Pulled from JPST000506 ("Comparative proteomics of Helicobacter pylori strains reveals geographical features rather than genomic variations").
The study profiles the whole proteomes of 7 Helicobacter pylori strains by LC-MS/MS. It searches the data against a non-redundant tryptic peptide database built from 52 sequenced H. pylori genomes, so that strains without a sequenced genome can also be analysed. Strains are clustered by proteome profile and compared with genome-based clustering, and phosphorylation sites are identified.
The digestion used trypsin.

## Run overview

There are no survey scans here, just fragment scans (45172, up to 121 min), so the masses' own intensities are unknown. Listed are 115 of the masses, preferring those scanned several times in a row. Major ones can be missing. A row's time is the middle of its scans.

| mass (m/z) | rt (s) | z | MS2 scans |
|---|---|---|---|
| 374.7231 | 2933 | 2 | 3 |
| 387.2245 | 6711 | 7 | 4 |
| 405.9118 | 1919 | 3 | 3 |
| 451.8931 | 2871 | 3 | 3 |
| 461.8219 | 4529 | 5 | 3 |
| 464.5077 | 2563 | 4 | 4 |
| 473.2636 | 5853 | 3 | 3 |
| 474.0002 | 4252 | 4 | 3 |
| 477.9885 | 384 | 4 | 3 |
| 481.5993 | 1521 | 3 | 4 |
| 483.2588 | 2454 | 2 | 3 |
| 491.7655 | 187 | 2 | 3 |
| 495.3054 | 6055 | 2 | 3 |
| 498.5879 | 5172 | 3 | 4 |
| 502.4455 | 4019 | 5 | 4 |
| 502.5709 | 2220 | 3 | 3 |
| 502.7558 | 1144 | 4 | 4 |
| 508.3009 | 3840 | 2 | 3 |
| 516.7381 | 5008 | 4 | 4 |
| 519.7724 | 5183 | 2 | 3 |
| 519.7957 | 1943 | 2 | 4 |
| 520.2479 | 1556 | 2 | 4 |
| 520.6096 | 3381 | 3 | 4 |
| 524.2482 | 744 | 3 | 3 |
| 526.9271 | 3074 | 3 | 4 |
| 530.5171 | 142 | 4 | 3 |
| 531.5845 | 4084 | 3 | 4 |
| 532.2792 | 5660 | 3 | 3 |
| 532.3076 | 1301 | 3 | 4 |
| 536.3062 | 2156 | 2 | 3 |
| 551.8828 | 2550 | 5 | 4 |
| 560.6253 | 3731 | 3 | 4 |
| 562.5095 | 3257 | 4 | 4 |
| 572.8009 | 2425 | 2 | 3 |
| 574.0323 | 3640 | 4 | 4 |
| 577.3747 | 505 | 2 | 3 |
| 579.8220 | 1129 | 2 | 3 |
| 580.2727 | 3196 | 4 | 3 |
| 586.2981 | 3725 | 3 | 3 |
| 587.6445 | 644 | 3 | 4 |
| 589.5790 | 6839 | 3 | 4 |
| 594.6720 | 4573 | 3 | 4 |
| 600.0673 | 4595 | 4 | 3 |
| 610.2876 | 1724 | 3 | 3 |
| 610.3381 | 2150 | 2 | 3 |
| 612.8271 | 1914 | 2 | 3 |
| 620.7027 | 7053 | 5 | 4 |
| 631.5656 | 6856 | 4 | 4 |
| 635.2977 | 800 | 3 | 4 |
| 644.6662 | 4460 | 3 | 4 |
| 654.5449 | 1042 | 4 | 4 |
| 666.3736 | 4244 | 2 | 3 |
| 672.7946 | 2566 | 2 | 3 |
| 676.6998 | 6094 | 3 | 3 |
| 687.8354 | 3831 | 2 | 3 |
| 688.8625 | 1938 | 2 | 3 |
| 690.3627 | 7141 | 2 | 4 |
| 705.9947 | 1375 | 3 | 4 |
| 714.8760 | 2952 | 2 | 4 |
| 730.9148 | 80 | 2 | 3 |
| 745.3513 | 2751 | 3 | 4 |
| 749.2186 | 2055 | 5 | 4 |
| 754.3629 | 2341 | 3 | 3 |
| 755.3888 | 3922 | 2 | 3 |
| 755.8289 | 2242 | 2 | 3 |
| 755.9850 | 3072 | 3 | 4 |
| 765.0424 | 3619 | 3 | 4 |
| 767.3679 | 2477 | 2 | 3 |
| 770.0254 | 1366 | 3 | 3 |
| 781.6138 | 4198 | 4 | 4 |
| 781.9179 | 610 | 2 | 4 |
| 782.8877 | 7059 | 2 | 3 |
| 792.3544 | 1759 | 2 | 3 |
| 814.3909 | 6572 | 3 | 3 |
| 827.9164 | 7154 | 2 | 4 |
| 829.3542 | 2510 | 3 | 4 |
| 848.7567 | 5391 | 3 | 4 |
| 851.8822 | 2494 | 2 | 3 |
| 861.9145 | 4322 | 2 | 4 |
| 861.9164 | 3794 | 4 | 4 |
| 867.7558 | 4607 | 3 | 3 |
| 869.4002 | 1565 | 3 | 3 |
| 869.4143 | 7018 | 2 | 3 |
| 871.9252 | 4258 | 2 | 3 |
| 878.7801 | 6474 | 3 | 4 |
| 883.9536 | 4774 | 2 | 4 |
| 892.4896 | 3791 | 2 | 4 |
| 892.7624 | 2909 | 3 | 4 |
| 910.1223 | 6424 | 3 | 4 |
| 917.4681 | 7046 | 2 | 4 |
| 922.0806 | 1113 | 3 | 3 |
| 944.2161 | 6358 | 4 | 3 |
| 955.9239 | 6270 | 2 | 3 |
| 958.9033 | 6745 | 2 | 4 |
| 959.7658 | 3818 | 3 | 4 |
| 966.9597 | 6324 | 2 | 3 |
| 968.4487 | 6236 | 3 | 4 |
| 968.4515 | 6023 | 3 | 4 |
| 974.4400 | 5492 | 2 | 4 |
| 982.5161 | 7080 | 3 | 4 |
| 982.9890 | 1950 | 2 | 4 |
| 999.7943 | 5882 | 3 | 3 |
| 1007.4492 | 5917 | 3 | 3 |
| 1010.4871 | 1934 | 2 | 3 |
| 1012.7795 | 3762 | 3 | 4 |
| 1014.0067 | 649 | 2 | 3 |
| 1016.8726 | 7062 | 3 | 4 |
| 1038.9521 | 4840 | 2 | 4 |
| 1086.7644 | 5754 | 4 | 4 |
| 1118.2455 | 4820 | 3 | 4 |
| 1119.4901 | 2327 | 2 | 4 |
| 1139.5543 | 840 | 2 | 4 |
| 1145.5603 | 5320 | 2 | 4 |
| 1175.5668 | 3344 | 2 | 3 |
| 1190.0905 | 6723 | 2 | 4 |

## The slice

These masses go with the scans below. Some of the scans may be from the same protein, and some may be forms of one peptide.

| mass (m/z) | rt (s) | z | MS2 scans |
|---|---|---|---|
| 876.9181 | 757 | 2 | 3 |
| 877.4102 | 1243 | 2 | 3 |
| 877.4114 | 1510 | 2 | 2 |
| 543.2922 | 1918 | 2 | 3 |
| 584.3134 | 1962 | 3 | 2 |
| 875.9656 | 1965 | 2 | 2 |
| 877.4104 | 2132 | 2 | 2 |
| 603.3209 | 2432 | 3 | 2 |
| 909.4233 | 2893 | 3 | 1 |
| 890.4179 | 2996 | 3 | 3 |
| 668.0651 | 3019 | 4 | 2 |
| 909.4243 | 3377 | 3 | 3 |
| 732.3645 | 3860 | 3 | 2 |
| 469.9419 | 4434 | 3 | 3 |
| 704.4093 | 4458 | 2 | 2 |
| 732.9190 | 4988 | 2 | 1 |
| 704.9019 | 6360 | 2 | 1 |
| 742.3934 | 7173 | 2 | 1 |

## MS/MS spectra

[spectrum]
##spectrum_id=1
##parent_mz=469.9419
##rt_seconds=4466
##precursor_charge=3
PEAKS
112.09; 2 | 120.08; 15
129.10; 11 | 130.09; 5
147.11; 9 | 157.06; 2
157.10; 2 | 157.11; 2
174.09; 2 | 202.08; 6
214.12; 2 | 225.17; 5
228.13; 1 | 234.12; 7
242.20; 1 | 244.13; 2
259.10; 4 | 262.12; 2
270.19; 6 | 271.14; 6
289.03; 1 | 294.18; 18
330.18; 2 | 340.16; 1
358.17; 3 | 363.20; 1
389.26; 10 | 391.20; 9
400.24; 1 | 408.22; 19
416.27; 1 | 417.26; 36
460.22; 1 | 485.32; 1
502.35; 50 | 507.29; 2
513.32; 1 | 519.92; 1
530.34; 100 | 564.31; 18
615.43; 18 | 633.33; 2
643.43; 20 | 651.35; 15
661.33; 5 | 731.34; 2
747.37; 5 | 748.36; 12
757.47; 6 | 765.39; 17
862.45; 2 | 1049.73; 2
What each peak is:
mz,ion
147.11,y1
294.18,y2
408.22,y3
507.29,y4
564.31,y5
651.35,y6
765.39,y7
270.19,b2
417.26,b3
530.34,b4
643.43,b5
757.47,b6
129.10,y1-H2O
130.09,y1-NH3
391.20,y3-NH3
633.33,y6-H2O
747.37,y7-H2O
748.36,y7-NH3
513.32,b4-NH3
242.20,a2
389.26,a3
502.35,a4
615.43,a5
157.10,int GV
174.09,int NS-CO
202.08,int NS
214.12,int VN
228.13,int IN
234.12,int NF-CO
244.13,int SGV
259.10,int NSG
262.12,int NF
271.14,int GVN
358.17,int NSGV
112.09,immonium R-NH3
120.08,immonium F
Top hit: RIFLINSGVNFK
Estimated confidence: 0.99
Other candidates: -

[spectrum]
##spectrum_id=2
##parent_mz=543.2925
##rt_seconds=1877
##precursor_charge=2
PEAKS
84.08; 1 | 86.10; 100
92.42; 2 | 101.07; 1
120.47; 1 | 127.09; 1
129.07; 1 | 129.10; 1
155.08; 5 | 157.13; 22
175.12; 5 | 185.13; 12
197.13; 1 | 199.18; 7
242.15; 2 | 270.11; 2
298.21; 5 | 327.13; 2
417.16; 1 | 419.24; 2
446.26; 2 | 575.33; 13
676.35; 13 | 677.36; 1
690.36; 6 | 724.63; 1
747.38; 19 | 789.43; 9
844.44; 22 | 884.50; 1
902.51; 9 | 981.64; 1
What each peak is:
mz,ion
175.12,y1
419.24,y3
575.33,y5
690.36,y6
747.38,y7
844.44,y8
129.07,b2
242.15,b3
101.07,a2
127.09,int PG-CO
155.08,int PG
270.11,int PGD
327.13,int PGDG
86.10,immonium L/I
Top hit: GALPGDGVLMR
Estimated confidence: 0.99
Other candidates: -
Further peaks fit a co-eluting peptide: AILITEEGIK, 2+, precursor 543.82. Ions: b2 185.13, b3 298.21, y4 446.26, y6 676.35, y7 789.43

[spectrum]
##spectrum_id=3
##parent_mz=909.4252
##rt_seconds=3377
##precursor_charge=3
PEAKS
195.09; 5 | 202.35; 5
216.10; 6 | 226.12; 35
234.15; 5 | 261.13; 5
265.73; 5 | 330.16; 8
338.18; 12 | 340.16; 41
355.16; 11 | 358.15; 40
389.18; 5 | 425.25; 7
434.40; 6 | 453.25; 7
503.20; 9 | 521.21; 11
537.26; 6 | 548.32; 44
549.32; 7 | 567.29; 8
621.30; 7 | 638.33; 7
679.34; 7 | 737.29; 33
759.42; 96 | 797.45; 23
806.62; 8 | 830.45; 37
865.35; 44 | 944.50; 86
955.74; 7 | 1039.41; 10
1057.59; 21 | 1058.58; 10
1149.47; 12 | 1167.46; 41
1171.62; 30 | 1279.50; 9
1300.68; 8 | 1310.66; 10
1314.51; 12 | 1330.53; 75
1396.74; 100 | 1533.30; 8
What each peak is:
mz,ion
338.18,y2
548.32,y4
759.42,y6
830.45,y7
944.50,y8
1057.59,y9
1171.62,y10
1396.74,y12
195.09,b1
358.15,b2
521.21,b3
737.29,b5
865.35,b6
1039.41,b8
1167.46,b9
1330.53,b10
503.20,b3-H2O
1149.47,b9-H2O
330.16,a2
216.10,int QS
226.12,int PQ
261.13,int YP
340.16,int PQN
453.25,int PQNL
567.29,int PQNLN
638.33,int PQNLNA
Top hit: (cam)-HYYTDQSSQYPQNLNAPNPLYR
Estimated confidence: 0.50
Other candidates: H(cam)YYTDQSSQYPQNLNAPNPLYR (0.40)
The fragments leave the site open.

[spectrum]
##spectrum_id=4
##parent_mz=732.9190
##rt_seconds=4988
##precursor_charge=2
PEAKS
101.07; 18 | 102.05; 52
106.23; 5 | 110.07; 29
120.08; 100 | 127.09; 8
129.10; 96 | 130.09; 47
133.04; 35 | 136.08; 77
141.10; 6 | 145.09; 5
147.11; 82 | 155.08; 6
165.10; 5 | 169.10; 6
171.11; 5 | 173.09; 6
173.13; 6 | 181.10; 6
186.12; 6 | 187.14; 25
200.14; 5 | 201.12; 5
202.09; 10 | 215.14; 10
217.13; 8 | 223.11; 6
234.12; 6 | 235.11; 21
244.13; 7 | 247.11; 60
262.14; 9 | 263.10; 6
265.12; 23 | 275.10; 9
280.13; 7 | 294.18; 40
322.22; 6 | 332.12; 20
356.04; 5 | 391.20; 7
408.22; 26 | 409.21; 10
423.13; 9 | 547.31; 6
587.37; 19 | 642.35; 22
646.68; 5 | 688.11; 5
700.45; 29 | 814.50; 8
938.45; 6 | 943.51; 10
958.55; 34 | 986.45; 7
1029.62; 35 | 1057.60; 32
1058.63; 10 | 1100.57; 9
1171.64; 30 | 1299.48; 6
What each peak is:
mz,ion
147.11,y1
294.18,y2
408.22,y3
587.37,b4
700.45,b5
814.50,b6
958.55,b8
129.10,y1-H2O
130.09,y1-NH3
391.20,y3-NH3
244.13,int SGV
120.08,immonium F
Top hit: (cam)-RIFLINSGVNFK
Estimated confidence: 0.45
Other candidates: none of these (0.55)

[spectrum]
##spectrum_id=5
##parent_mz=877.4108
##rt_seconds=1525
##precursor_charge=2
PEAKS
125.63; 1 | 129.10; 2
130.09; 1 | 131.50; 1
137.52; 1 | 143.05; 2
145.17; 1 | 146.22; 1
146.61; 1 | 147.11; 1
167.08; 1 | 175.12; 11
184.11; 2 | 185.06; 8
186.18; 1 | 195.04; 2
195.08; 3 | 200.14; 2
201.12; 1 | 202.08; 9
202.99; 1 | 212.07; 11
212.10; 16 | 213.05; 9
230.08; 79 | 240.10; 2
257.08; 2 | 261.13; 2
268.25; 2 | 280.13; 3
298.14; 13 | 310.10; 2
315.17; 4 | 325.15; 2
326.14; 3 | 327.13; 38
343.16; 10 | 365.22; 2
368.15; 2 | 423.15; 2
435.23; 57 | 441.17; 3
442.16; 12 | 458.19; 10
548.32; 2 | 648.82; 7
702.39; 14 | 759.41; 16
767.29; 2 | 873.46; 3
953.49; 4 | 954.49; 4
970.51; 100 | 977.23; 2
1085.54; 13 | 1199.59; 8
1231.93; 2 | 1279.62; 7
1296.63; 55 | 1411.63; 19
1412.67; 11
What each peak is:
mz,ion
175.12,y1
435.23,y3
548.32,y4
702.39,y6
759.41,y7
873.46,y8
970.51,y9
1085.54,y10
1296.63,y12
648.82,y12++
230.08,b2
343.16,b3
458.19,b4
953.49,y9-NH3
212.07,b2-H2O
213.05,b2-NH3
325.15,b3-H2O
326.14,b3-NH3
441.17,b4-NH3
767.29,b7-NH3
202.08,a2
315.17,a3
184.11,int PN-CO
212.10,int PN
261.13,int PY
327.13,int DPN
365.22,int PGLP
442.16,int DPND
954.49,y9-NH3 isotope
Top hit: NN(deam)IDPNDPNGPGLPYR
Estimated confidence: 0.80
Other candidates: N(deam)NIDPNDPNGPGLPYR (0.15)
The fragments leave the site open.

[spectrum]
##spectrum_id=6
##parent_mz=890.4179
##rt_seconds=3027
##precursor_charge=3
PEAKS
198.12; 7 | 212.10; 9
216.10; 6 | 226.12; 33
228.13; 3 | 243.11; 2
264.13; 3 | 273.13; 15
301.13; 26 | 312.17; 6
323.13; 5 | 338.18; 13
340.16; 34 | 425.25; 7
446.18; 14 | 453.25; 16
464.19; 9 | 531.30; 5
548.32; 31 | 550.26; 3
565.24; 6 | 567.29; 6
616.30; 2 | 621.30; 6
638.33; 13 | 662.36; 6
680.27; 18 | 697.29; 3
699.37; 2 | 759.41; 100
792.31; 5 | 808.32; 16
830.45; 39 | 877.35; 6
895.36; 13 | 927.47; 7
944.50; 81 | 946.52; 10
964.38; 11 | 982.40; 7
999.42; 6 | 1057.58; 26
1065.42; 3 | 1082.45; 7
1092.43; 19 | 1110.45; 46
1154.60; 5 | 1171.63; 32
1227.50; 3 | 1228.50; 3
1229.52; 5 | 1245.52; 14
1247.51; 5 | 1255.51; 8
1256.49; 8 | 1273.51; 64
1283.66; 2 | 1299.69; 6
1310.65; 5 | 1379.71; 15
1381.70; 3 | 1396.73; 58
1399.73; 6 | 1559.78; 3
What each peak is:
mz,ion
338.18,y2
548.32,y4
662.36,y5
759.41,y6
830.45,y7
944.50,y8
1057.58,y9
1171.63,y10
1299.69,y11
1396.73,y12
1559.78,y13
301.13,b2
464.19,b3
565.24,b4
680.27,b5
808.32,b6
895.36,b7
982.40,b8
1110.45,b9
1273.51,b10
531.30,y4-NH3
927.47,y8-NH3
1154.60,y10-NH3
1379.71,y12-NH3
446.18,b3-H2O
877.35,b7-H2O
964.38,b8-H2O
1092.43,b9-H2O
1255.51,b10-H2O
1256.49,b10-NH3
273.13,a2
1082.45,a9
1245.52,a10
198.12,int PQ-CO
212.10,int PN
216.10,int QS
226.12,int PQ
228.13,int NL
243.11,int QN
340.16,int PQN
453.25,int PQNL
567.29,int PQNLN
638.33,int PQNLNA
Top hit: HYYTDQSSQYPQNLNAPNPLYR
Estimated confidence: 0.99
Other candidates: -

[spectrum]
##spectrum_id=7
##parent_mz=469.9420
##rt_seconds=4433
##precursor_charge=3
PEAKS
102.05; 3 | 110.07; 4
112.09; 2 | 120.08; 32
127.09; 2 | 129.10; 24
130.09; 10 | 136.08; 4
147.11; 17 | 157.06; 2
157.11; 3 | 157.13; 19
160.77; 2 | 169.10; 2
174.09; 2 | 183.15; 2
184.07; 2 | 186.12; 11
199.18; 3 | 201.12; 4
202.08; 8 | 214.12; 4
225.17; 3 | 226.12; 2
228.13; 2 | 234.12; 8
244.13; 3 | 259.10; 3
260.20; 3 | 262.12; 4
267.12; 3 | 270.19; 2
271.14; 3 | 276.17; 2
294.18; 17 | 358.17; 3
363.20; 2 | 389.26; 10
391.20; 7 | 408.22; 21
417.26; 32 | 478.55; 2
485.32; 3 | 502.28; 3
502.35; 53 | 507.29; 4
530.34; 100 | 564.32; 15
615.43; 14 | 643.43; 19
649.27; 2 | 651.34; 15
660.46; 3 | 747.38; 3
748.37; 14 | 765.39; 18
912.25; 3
The same precursor as scan 1. The peaks in common include that scan's b5, y1, y2, y3, y4, y5, y6 and y7.
What each peak is:
mz,ion
147.11,y1
294.18,y2
408.22,y3
507.29,y4
564.32,y5
651.34,y6
765.39,y7
270.19,b2
417.26,b3
530.34,b4
643.43,b5
129.10,y1-H2O
130.09,y1-NH3
276.17,y2-H2O
391.20,y3-NH3
747.38,y7-H2O
748.37,y7-NH3
127.09,b2-NH3++
389.26,a3
502.35,a4
615.43,a5
174.09,int NS-CO
184.07,int NS-H2O
186.12,int VN-CO
202.08,int NS
214.12,int VN
226.12,int SGV-H2O
228.13,int IN
234.12,int NF-CO
244.13,int SGV
259.10,int NSG
262.12,int NF
271.14,int GVN
358.17,int NSGV
112.09,immonium R-NH3
120.08,immonium F
Top hit: RIFLINSGVNFK
Estimated confidence: 0.99
Other candidates: -

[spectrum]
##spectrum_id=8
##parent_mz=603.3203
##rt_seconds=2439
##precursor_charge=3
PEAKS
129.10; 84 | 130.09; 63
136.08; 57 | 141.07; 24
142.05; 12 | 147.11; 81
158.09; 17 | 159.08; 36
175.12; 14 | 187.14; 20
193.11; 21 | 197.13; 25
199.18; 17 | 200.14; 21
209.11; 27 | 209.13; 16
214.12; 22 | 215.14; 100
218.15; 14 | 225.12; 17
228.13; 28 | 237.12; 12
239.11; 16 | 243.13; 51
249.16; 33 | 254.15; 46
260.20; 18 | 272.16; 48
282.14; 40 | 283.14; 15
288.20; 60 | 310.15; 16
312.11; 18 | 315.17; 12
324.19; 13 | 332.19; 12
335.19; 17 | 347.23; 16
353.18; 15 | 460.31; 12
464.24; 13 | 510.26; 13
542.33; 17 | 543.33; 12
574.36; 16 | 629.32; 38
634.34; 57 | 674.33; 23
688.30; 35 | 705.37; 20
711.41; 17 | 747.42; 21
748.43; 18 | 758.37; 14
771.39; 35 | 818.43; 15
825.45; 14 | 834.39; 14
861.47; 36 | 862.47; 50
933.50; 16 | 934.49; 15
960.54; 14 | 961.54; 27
What each peak is:
mz,ion
147.11,y1
260.20,y2
347.23,y3
460.31,y4
574.36,y5
711.41,y6
825.45,y7
243.13,b2
129.10,y1-H2O
130.09,y1-NH3
225.12,b2-H2O
215.14,a2
315.17,int NLS
Top hit: ELAH(cam)TINFNHNLSLK
Estimated confidence: 0.45
Other candidates: E(cam)LAHTINFNHNLSLK (0.05); none of these (0.50)
The fragments leave the site open.

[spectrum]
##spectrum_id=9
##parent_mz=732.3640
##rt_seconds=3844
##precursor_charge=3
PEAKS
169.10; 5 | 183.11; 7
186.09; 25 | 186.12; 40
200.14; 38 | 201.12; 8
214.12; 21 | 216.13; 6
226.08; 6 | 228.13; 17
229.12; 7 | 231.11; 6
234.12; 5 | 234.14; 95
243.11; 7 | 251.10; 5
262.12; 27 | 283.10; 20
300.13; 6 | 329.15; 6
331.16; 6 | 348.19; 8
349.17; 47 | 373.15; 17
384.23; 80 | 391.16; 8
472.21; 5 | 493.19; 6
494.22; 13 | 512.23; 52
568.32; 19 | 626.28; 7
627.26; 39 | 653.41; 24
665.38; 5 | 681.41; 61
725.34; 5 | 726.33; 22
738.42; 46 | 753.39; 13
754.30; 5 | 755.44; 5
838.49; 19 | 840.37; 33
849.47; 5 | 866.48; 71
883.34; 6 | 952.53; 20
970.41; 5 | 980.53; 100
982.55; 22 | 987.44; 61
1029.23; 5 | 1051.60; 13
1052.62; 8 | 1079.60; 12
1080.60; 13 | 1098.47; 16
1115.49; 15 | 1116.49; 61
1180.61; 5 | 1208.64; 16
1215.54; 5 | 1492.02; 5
What each peak is:
mz,ion
234.14,y2
349.17,y3
512.23,y4
627.26,y5
726.33,y6
840.37,y7
987.44,y8
494.22,y8++
1116.49,y9
228.13,b2
384.23,b3
568.32,b5
681.41,b6
738.42,b7
866.48,b8
980.53,b9
1079.60,b10
1208.64,b11
216.13,y2-H2O
331.16,y3-H2O
970.41,y8-NH3
1098.47,y9-H2O
200.14,a2
653.41,a6
838.49,a8
952.53,a9
1051.60,a10
183.11,int SI-H2O
186.09,int GQ
186.12,int NV-CO
201.12,int SI
214.12,int NV
229.12,int VE
234.12,int FN-CO
243.11,int QN
262.12,int FN
300.13,int GQN
329.15,int NVD
373.15,int EFN-H2O
391.16,int EFN
493.19,int VDYN(deam)
1080.60,b10 isotope
Top hit: NLRPSIGQNVEFNVDYN(deam)SK
Estimated confidence: 0.98
Other candidates: -

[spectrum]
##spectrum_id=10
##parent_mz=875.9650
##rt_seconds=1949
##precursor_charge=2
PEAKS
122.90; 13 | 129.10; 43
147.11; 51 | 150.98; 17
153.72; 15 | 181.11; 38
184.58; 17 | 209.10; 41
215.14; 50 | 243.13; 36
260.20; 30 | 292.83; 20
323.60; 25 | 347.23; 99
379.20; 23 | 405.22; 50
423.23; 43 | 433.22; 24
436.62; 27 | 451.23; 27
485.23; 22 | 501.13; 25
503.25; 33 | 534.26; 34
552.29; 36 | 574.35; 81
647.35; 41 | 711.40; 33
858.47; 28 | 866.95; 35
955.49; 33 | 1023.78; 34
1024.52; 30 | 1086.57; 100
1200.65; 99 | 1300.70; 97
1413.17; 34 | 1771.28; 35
What each peak is:
mz,ion
147.11,y1
260.20,y2
347.23,y3
574.35,y5
711.40,y6
1086.57,y9
1300.70,y11
243.13,b2
451.23,b4
552.29,b5
129.10,y1-H2O
955.49,y8-NH3
433.22,b4-H2O
534.26,b5-H2O
647.35,b6-H2O
215.14,a2
423.23,a4
866.95,precursor-H2O++
181.11,int AH-CO
209.10,int AH
Top hit: ELAHTINFNHNLSLK
Estimated confidence: 0.99
Other candidates: -

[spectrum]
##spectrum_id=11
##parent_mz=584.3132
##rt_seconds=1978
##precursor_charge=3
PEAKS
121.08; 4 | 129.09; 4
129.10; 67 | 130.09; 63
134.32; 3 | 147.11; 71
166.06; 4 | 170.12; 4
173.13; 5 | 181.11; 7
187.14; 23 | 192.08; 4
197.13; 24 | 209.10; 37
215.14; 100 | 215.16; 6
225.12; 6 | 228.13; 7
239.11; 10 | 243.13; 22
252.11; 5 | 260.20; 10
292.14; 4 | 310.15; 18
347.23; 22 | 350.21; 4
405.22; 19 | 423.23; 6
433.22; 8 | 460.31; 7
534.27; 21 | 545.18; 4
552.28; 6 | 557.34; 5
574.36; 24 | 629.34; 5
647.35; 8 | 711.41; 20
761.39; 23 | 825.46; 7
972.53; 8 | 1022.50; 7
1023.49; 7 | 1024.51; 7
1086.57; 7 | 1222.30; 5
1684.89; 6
The same neutral mass as scan 10, in a different charge state and at about the same time. Recurring here: scan 10's b2, b5, y1, y2, y3, y5, y6 and y9.
What each peak is:
mz,ion
147.11,y1
260.20,y2
347.23,y3
460.31,y4
574.36,y5
711.41,y6
825.46,y7
972.53,y8
1086.57,y9
243.13,b2
552.28,b5
129.10,y1-H2O
130.09,y1-NH3
557.34,y5-NH3
225.12,b2-H2O
433.22,b4-H2O
534.27,b5-H2O
647.35,b6-H2O
761.39,b7-H2O
1022.50,b9-H2O
1023.49,b9-NH3
215.14,a2
181.11,int AH-CO
209.10,int AH
228.13,int IN
239.11,int HT
252.11,int NH
292.14,int AHT-H2O
310.15,int AHT
423.23,int LAHT
Top hit: ELAHTINFNHNLSLK
Estimated confidence: 0.99
Other candidates: -

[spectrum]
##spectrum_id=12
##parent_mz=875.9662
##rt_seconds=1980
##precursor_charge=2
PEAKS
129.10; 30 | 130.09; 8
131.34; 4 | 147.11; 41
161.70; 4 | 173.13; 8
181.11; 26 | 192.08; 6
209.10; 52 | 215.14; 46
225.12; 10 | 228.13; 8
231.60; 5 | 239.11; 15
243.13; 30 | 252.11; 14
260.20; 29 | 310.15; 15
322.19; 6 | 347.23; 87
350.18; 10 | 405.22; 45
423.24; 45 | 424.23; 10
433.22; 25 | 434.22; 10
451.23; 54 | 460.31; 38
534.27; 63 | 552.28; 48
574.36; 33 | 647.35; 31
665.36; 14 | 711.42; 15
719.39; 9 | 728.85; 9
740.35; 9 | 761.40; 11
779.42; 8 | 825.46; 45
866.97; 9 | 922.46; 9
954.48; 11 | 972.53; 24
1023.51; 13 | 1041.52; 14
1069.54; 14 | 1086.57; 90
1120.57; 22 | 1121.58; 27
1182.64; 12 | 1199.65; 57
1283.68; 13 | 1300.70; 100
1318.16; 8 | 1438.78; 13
Same neutral mass as scan 11, in a different charge state and at about the same time. Shared peaks include that scan's y2, y3, y4, y5, y6, y7, y8 and y9.
What each peak is:
mz,ion
147.11,y1
260.20,y2
347.23,y3
460.31,y4
574.36,y5
711.42,y6
825.46,y7
972.53,y8
1086.57,y9
1199.65,y10
1300.70,y11
719.39,y12++
243.13,b2
451.23,b4
552.28,b5
665.36,b6
129.10,y1-H2O
130.09,y1-NH3
1069.54,y9-NH3
1283.68,y11-NH3
225.12,b2-H2O
433.22,b4-H2O
534.27,b5-H2O
647.35,b6-H2O
761.40,b7-H2O
215.14,a2
423.24,a4
181.11,int AH-CO
209.10,int AH
228.13,int IN
239.11,int HT
252.11,int NH
310.15,int AHT
322.19,int LAH
Top hit: ELAHTINFNHNLSLK
Estimated confidence: 0.99
Other candidates: -

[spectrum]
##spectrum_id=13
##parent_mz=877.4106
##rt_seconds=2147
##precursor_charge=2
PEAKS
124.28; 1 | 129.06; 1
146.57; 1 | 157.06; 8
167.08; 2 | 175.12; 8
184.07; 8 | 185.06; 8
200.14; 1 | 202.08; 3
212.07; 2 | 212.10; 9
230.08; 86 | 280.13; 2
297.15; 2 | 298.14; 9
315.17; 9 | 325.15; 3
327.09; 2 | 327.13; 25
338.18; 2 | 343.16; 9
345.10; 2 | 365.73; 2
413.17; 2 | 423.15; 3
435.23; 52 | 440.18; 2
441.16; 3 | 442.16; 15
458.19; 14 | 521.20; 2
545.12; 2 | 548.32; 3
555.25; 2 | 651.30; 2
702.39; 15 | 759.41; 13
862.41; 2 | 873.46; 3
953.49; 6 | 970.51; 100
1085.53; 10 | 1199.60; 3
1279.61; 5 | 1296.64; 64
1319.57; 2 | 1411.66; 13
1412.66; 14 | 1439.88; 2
What each peak is:
mz,ion
175.12,y1
338.18,y2
435.23,y3
548.32,y4
702.39,y6
759.41,y7
873.46,y8
970.51,y9
1085.53,y10
1296.64,y12
1411.66,y13
230.08,b2
343.16,b3
458.19,b4
555.25,b5
1319.57,b13
953.49,y9-NH3
1279.61,y12-NH3
212.07,b2-H2O
325.15,b3-H2O
440.18,b4-H2O
441.16,b4-NH3
202.08,a2
315.17,a3
212.10,int PN
327.13,int DPN
442.16,int DPND
1412.66,y13 isotope
Top hit: NN(deam)IDPNDPNGPGLPYR
Estimated confidence: 0.75
Other candidates: N(deam)NIDPNDPNGPGLPYR (0.25)
The fragments leave the site open.

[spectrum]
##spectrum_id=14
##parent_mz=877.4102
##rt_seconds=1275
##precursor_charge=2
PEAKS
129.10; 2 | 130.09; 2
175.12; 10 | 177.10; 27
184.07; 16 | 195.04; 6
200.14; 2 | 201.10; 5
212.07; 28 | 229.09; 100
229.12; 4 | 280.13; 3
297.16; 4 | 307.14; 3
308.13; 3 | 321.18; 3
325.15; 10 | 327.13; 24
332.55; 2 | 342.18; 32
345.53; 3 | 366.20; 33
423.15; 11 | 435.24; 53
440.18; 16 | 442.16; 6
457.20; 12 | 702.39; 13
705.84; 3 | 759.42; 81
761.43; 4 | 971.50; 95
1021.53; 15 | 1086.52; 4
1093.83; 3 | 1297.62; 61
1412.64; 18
What each peak is:
mz,ion
175.12,y1
435.24,y3
702.39,y6
759.42,y7
971.50,y9
1086.52,y10
1297.62,y12
1412.64,y13
229.09,b2
342.18,b3
457.20,b4
212.07,b2-NH3
325.15,b3-NH3
440.18,b4-NH3
201.10,a2
229.12,int ID
327.13,int DPN
442.16,int DPND
Top hit: NNIDPNDPN(deam)GPGLPYR
Estimated confidence: 0.99
Other candidates: -

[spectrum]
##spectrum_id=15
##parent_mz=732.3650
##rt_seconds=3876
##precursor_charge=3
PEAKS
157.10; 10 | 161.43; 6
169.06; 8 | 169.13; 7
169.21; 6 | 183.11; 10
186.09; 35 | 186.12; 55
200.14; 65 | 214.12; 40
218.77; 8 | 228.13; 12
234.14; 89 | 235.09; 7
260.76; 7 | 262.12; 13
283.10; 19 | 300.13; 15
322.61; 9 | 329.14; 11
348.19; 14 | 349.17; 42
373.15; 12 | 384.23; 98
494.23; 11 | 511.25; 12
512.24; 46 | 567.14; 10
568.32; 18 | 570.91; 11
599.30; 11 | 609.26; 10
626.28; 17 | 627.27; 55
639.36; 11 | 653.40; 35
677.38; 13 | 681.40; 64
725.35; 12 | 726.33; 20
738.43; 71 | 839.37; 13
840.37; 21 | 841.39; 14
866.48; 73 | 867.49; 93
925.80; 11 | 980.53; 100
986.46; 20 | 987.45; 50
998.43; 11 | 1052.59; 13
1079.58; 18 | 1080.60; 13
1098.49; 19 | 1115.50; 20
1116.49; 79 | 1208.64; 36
The same precursor as scan 9. Shared peaks include scan 9's y3, y4, y5, y6, y7, y8, y8++ and y9.
What each peak is:
mz,ion
234.14,y2
349.17,y3
512.24,y4
627.27,y5
726.33,y6
840.37,y7
987.45,y8
494.23,y8++
1116.49,y9
228.13,b2
384.23,b3
568.32,b5
681.40,b6
738.43,b7
866.48,b8
980.53,b9
1079.58,b10
1208.64,b11
609.26,y5-H2O
1098.49,y9-H2O
200.14,a2
186.09,int GQ
186.12,int NV-CO
214.12,int NV
262.12,int FN
300.13,int GQN
329.14,int NVD
Top hit: NLRPSIGQNVEFNVDYN(deam)SK
Estimated confidence: 0.50
Other candidates: NLRPSIGQNVEFN(deam)VDYNSK (0.45)
The fragments leave the site open.

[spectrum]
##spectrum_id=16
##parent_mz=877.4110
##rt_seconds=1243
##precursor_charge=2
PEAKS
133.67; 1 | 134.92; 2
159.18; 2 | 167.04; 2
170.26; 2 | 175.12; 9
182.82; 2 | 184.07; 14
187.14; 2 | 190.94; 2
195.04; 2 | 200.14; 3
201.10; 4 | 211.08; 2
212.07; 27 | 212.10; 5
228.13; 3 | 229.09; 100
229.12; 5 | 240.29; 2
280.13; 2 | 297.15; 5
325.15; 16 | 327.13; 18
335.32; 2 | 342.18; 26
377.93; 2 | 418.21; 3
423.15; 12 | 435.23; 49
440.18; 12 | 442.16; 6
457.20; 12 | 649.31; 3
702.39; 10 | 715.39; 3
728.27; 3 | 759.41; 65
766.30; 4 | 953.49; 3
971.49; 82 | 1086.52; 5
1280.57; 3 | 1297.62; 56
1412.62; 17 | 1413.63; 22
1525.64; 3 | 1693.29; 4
The same precursor as scan 14. The peaks in common include that scan's b4, y1, y3, y6, y7, y9, y10 and y12.
What each peak is:
mz,ion
175.12,y1
435.23,y3
702.39,y6
759.41,y7
971.49,y9
1086.52,y10
1297.62,y12
649.31,y12++
229.09,b2
342.18,b3
457.20,b4
418.21,y3-NH3
211.08,b2-H2O
212.07,b2-NH3
325.15,b3-NH3
440.18,b4-NH3
766.30,b7-NH3
201.10,a2
200.14,int NI-CO
212.10,int PN
228.13,int NI
327.13,int DPN
442.16,int DPND
Top hit: NNIDPNDPN(deam)GPGLPYR
Estimated confidence: 0.99
Other candidates: -

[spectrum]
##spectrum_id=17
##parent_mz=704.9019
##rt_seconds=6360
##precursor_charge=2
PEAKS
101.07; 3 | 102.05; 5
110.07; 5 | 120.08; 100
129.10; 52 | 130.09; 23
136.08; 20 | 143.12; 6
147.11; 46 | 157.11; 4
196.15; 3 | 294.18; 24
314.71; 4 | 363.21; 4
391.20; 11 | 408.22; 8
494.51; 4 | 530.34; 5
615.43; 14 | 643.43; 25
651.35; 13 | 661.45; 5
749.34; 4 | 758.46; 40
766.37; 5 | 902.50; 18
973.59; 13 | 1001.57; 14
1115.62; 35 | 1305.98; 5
Against scan 7, this peptide measures about 0.99 Da heavier. The peaks in common include that scan's b4, b5, y1, y2, y3 and y6. Shifted by that mass: scan 7's y7 to 766.37.
What each peak is:
mz,ion
147.11,y1
294.18,y2
408.22,y3
651.35,y6
766.37,y7
530.34,b4
643.43,b5
758.46,b6
902.50,b8
1001.57,b9
1115.62,b10
129.10,y1-H2O
130.09,y1-NH3
391.20,y3-NH3
749.34,y7-NH3
615.43,a5
973.59,a9
120.08,immonium F
Top hit: RIFLIN(deam)SGVNFK
Estimated confidence: 0.99
Other candidates: -

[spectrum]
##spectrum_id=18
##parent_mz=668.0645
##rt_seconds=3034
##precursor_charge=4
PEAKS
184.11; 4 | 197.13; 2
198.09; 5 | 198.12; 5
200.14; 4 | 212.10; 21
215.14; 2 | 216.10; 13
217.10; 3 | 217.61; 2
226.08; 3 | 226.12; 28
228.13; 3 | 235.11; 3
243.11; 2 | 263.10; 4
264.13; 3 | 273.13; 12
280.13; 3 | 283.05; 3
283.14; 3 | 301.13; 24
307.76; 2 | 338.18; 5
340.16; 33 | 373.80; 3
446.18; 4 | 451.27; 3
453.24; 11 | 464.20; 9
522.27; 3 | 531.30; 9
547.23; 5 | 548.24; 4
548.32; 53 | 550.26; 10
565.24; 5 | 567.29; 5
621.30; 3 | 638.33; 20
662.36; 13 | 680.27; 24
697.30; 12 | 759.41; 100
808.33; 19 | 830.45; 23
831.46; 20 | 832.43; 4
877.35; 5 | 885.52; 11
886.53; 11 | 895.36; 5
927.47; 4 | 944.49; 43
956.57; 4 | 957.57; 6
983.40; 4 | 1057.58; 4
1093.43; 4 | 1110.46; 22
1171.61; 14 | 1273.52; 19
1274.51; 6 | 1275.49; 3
The same neutral mass as scan 6, in a different charge state and at about the same time. Shared peaks include scan 6's y2, y4, y5, y6, y7, y8, y9 and y10.
What each peak is:
mz,ion
338.18,y2
451.27,y3
548.32,y4
662.36,y5
759.41,y6
830.45,y7
944.49,y8
1057.58,y9
1171.61,y10
301.13,b2
464.20,b3
565.24,b4
680.27,b5
808.33,b6
895.36,b7
1110.46,b9
1273.52,b10
531.30,y4-NH3
927.47,y8-NH3
446.18,b3-H2O
547.23,b4-H2O
877.35,b7-H2O
1093.43,b9-NH3
273.13,a2
184.11,int PN-CO
198.09,int QS-H2O
198.12,int PQ-CO
200.14,int NL-CO
212.10,int PN
216.10,int QS
226.12,int PQ
228.13,int NL
243.11,int QN
283.14,int NAP
340.16,int PQN
567.29,int PQNLN
638.33,int PQNLNA
Top hit: HYYTDQSSQYPQNLNAPNPLYR
Estimated confidence: 0.99
Other candidates: -

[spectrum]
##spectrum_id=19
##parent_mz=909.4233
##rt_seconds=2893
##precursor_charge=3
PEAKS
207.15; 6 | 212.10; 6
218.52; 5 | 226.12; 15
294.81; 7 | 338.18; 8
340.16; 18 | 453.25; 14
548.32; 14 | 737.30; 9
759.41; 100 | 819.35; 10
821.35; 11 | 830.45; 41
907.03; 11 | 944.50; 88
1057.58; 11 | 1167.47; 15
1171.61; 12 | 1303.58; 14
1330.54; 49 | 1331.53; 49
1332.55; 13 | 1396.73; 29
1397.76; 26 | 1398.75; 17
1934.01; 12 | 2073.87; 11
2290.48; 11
What each peak is:
mz,ion
338.18,y2
548.32,y4
759.41,y6
830.45,y7
944.50,y8
1057.58,y9
1171.61,y10
1396.73,y12
737.30,b5
1167.47,b9
1330.54,b10
212.10,int PN
226.12,int PQ
340.16,int PQN
453.25,int PQNL
1331.53,b10 isotope
Top hit: (cam)-HYYTDQSSQYPQNLNAPNPLYR
Estimated confidence: 0.15
Other candidates: H(cam)YYTDQSSQYPQNLNAPNPLYR (0.15); none of these (0.70)
The fragments leave the site open.

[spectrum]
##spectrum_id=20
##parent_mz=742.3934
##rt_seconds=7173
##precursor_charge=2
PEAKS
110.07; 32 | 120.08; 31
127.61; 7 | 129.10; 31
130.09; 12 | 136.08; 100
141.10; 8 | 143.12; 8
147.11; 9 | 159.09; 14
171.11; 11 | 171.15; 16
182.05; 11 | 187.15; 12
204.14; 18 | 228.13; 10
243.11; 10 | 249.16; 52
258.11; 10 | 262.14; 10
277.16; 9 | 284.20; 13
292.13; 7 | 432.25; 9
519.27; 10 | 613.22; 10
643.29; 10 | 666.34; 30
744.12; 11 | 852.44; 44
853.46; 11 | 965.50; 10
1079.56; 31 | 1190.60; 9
What each peak is:
mz,ion
147.11,y1
262.14,y2
432.25,y4
519.27,y5
666.34,y6
852.44,y8
1079.56,y10
277.16,b2
965.50,b8
129.10,y1-H2O
130.09,y1-NH3
1190.60,y11-NH3
249.16,a2
143.12,int GL-CO
171.11,int GL
228.13,int NL
243.11,int QN
292.13,int YQ
120.08,immonium F
136.08,immonium Y
Top hit: IYQNLSVFSGLDK
Estimated confidence: 0.99
Other candidates: -

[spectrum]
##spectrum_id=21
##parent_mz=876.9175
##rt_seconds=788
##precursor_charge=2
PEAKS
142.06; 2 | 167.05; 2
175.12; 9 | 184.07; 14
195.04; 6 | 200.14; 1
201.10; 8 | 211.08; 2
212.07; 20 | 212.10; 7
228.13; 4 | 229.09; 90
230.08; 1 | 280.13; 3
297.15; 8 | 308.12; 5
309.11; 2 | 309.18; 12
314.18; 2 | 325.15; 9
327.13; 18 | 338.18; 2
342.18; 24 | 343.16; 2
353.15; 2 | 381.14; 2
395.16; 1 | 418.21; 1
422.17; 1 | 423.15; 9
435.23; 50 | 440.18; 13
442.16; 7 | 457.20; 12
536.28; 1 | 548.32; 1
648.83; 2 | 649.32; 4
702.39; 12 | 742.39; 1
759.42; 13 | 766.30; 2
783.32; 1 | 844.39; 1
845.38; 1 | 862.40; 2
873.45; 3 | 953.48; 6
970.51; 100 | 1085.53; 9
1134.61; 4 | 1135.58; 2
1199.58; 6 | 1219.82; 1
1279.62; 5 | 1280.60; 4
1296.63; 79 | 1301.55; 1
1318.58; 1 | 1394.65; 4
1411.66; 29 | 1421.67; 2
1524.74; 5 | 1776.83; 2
Against scan 14, the neutral mass is about 0.99 Da lighter. Recurring here: scan 14's b2, b3, b4, y1, y3, y6 and y7. Moved by the same mass: scan 14's y9 to 970.51, y10 to 1085.53, y12 to 1296.63, y13 to 1411.66.
What each peak is:
mz,ion
175.12,y1
338.18,y2
435.23,y3
548.32,y4
702.39,y6
759.42,y7
873.45,y8
970.51,y9
1085.53,y10
1199.58,y11
1296.63,y12
648.83,y12++
1411.66,y13
1524.74,y14
229.09,b2
342.18,b3
457.20,b4
418.21,y3-NH3
742.39,y7-NH3
953.48,y9-NH3
211.08,b2-H2O
212.07,b2-NH3
325.15,b3-NH3
440.18,b4-NH3
766.30,b7-NH3
201.10,a2
314.18,a3
200.14,int NI-CO
212.10,int PN
228.13,int NI
230.08,int ND
327.13,int DPN
442.16,int DPND
536.28,int PNGPGL
Top hit: NNIDPNDPNGPGLPYR
Estimated confidence: 0.99
Other candidates: -

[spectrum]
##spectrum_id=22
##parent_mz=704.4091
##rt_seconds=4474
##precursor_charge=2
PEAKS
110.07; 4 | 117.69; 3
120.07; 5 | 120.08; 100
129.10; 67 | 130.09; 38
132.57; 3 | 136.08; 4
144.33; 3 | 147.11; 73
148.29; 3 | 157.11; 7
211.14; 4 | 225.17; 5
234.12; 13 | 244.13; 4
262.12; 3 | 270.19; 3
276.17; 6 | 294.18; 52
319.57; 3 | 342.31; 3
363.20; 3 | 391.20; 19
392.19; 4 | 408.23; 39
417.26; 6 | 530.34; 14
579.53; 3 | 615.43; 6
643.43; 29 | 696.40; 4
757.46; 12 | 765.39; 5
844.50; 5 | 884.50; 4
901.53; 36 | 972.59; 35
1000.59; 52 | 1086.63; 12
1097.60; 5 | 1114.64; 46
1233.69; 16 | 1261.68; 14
Same neutral mass as scan 1, in a different charge state and at about the same time. The peaks in common include that scan's b3, b4, b5, b6, y1, y2, y3 and y7.
What each peak is:
mz,ion
147.11,y1
294.18,y2
408.23,y3
765.39,y7
270.19,b2
417.26,b3
530.34,b4
643.43,b5
757.46,b6
844.50,b7
901.53,b8
1000.59,b9
1114.64,b10
129.10,y1-H2O
130.09,y1-NH3
276.17,y2-H2O
391.20,y3-NH3
1233.69,y11-H2O
884.50,b8-NH3
1097.60,b10-NH3
615.43,a5
972.59,a9
234.12,int NF-CO
244.13,int SGV
262.12,int NF
120.08,immonium F
Top hit: RIFLINSGVNFK
Estimated confidence: 0.99
Other candidates: -

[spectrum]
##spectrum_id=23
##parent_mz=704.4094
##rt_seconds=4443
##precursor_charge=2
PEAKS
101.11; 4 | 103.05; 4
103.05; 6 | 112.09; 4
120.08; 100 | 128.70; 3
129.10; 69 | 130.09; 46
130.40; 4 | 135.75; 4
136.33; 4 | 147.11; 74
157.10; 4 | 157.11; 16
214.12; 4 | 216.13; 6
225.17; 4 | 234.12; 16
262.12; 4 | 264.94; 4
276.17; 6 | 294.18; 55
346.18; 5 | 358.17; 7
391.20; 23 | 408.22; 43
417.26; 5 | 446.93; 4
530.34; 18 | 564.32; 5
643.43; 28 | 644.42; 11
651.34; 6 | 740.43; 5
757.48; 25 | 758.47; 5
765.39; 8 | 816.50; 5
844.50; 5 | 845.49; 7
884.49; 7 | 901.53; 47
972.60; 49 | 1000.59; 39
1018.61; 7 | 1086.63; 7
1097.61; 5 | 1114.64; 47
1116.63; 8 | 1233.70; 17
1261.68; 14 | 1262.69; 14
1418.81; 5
The same neutral mass as scan 7, at another charge and at about the same time. Shared peaks include that scan's b4, b5, y1, y2, y3, y5, y6 and y7.
What each peak is:
mz,ion
147.11,y1
294.18,y2
408.22,y3
564.32,y5
651.34,y6
765.39,y7
417.26,b3
530.34,b4
643.43,b5
757.48,b6
844.50,b7
901.53,b8
1000.59,b9
1114.64,b10
1261.68,b11
129.10,y1-H2O
130.09,y1-NH3
276.17,y2-H2O
391.20,y3-NH3
1233.70,y11-H2O
740.43,b6-NH3
884.49,b8-NH3
1097.61,b10-NH3
972.60,a9
157.10,int GV
214.12,int VN
234.12,int NF-CO
262.12,int NF
358.17,int NSGV
101.11,immonium K
112.09,immonium R-NH3
120.08,immonium F
1262.69,b11 isotope
Top hit: RIFLINSGVNFK
Estimated confidence: 0.99
Other candidates: -

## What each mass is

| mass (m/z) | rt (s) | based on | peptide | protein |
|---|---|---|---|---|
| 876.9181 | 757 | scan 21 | NNIDPNDPNGPGLPYR | Heme transporter BhuA (A0AAD1DAA1) |
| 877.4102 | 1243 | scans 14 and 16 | NNIDPNDPN(deam)GPGLPYR | Heme transporter BhuA (A0AAD1DAA1) |
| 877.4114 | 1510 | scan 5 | NN(deam)IDPNDPNGPGLPYR (site uncertain) | Heme transporter BhuA (A0AAD1DAA1) |
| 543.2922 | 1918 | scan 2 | GALPGDGVLMR | Heme transporter BhuA (A0AAD1DAA1) |
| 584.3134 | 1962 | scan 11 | ELAHTINFNHNLSLK | Heme transporter BhuA (A0AAD1DAA1) |
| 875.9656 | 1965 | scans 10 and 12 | ELAHTINFNHNLSLK | Heme transporter BhuA (A0AAD1DAA1) |
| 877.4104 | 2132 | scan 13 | NN(deam)IDPNDPNGPGLPYR (site uncertain) | Heme transporter BhuA (A0AAD1DAA1) |
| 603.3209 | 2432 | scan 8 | ELAH(cam)TINFNHNLSLK (only a guess) | Heme transporter BhuA (A0AAD1DAA1), if the peptide is right |
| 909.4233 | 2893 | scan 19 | (cam)-HYYTDQSSQYPQNLNAPNPLYR (only a guess) | Heme transporter BhuA (A0AAD1DAA1), if the peptide is right |
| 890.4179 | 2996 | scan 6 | HYYTDQSSQYPQNLNAPNPLYR | Heme transporter BhuA (A0AAD1DAA1) |
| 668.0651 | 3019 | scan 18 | HYYTDQSSQYPQNLNAPNPLYR | Heme transporter BhuA (A0AAD1DAA1) |
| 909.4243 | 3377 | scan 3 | (cam)-HYYTDQSSQYPQNLNAPNPLYR (site uncertain) | Heme transporter BhuA (A0AAD1DAA1) |
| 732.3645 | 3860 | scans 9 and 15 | NLRPSIGQNVEFNVDYN(deam)SK | Heme transporter BhuA (A0AAD1DAA1) |
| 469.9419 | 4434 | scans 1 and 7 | RIFLINSGVNFK | Heme transporter BhuA (A0AAD1DAA1) |
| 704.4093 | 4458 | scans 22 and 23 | RIFLINSGVNFK | Heme transporter BhuA (A0AAD1DAA1) |
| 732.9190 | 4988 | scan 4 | (cam)-RIFLINSGVNFK (only a guess) | Heme transporter BhuA (A0AAD1DAA1), if the peptide is right |
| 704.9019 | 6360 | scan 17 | RIFLIN(deam)SGVNFK | Heme transporter BhuA (A0AAD1DAA1) |
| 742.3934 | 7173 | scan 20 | IYQNLSVFSGLDK | Heme transporter BhuA (A0AAD1DAA1) |

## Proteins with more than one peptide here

- Scans 1, 2, 3, 5, 6, 7, 9, 10, 11, 12, 13, 14, 15, 16, 17, 18, 20, 21, 22 and 23: 7 peptides of Heme transporter BhuA (bhuA_1, A0AAD1DAA1). These scans cover residues 293-307, 446-457, 475-487, 495-532, 611-621 and 630-648 of its 863 residues. Scans 4, 8 and 19 may belong here too.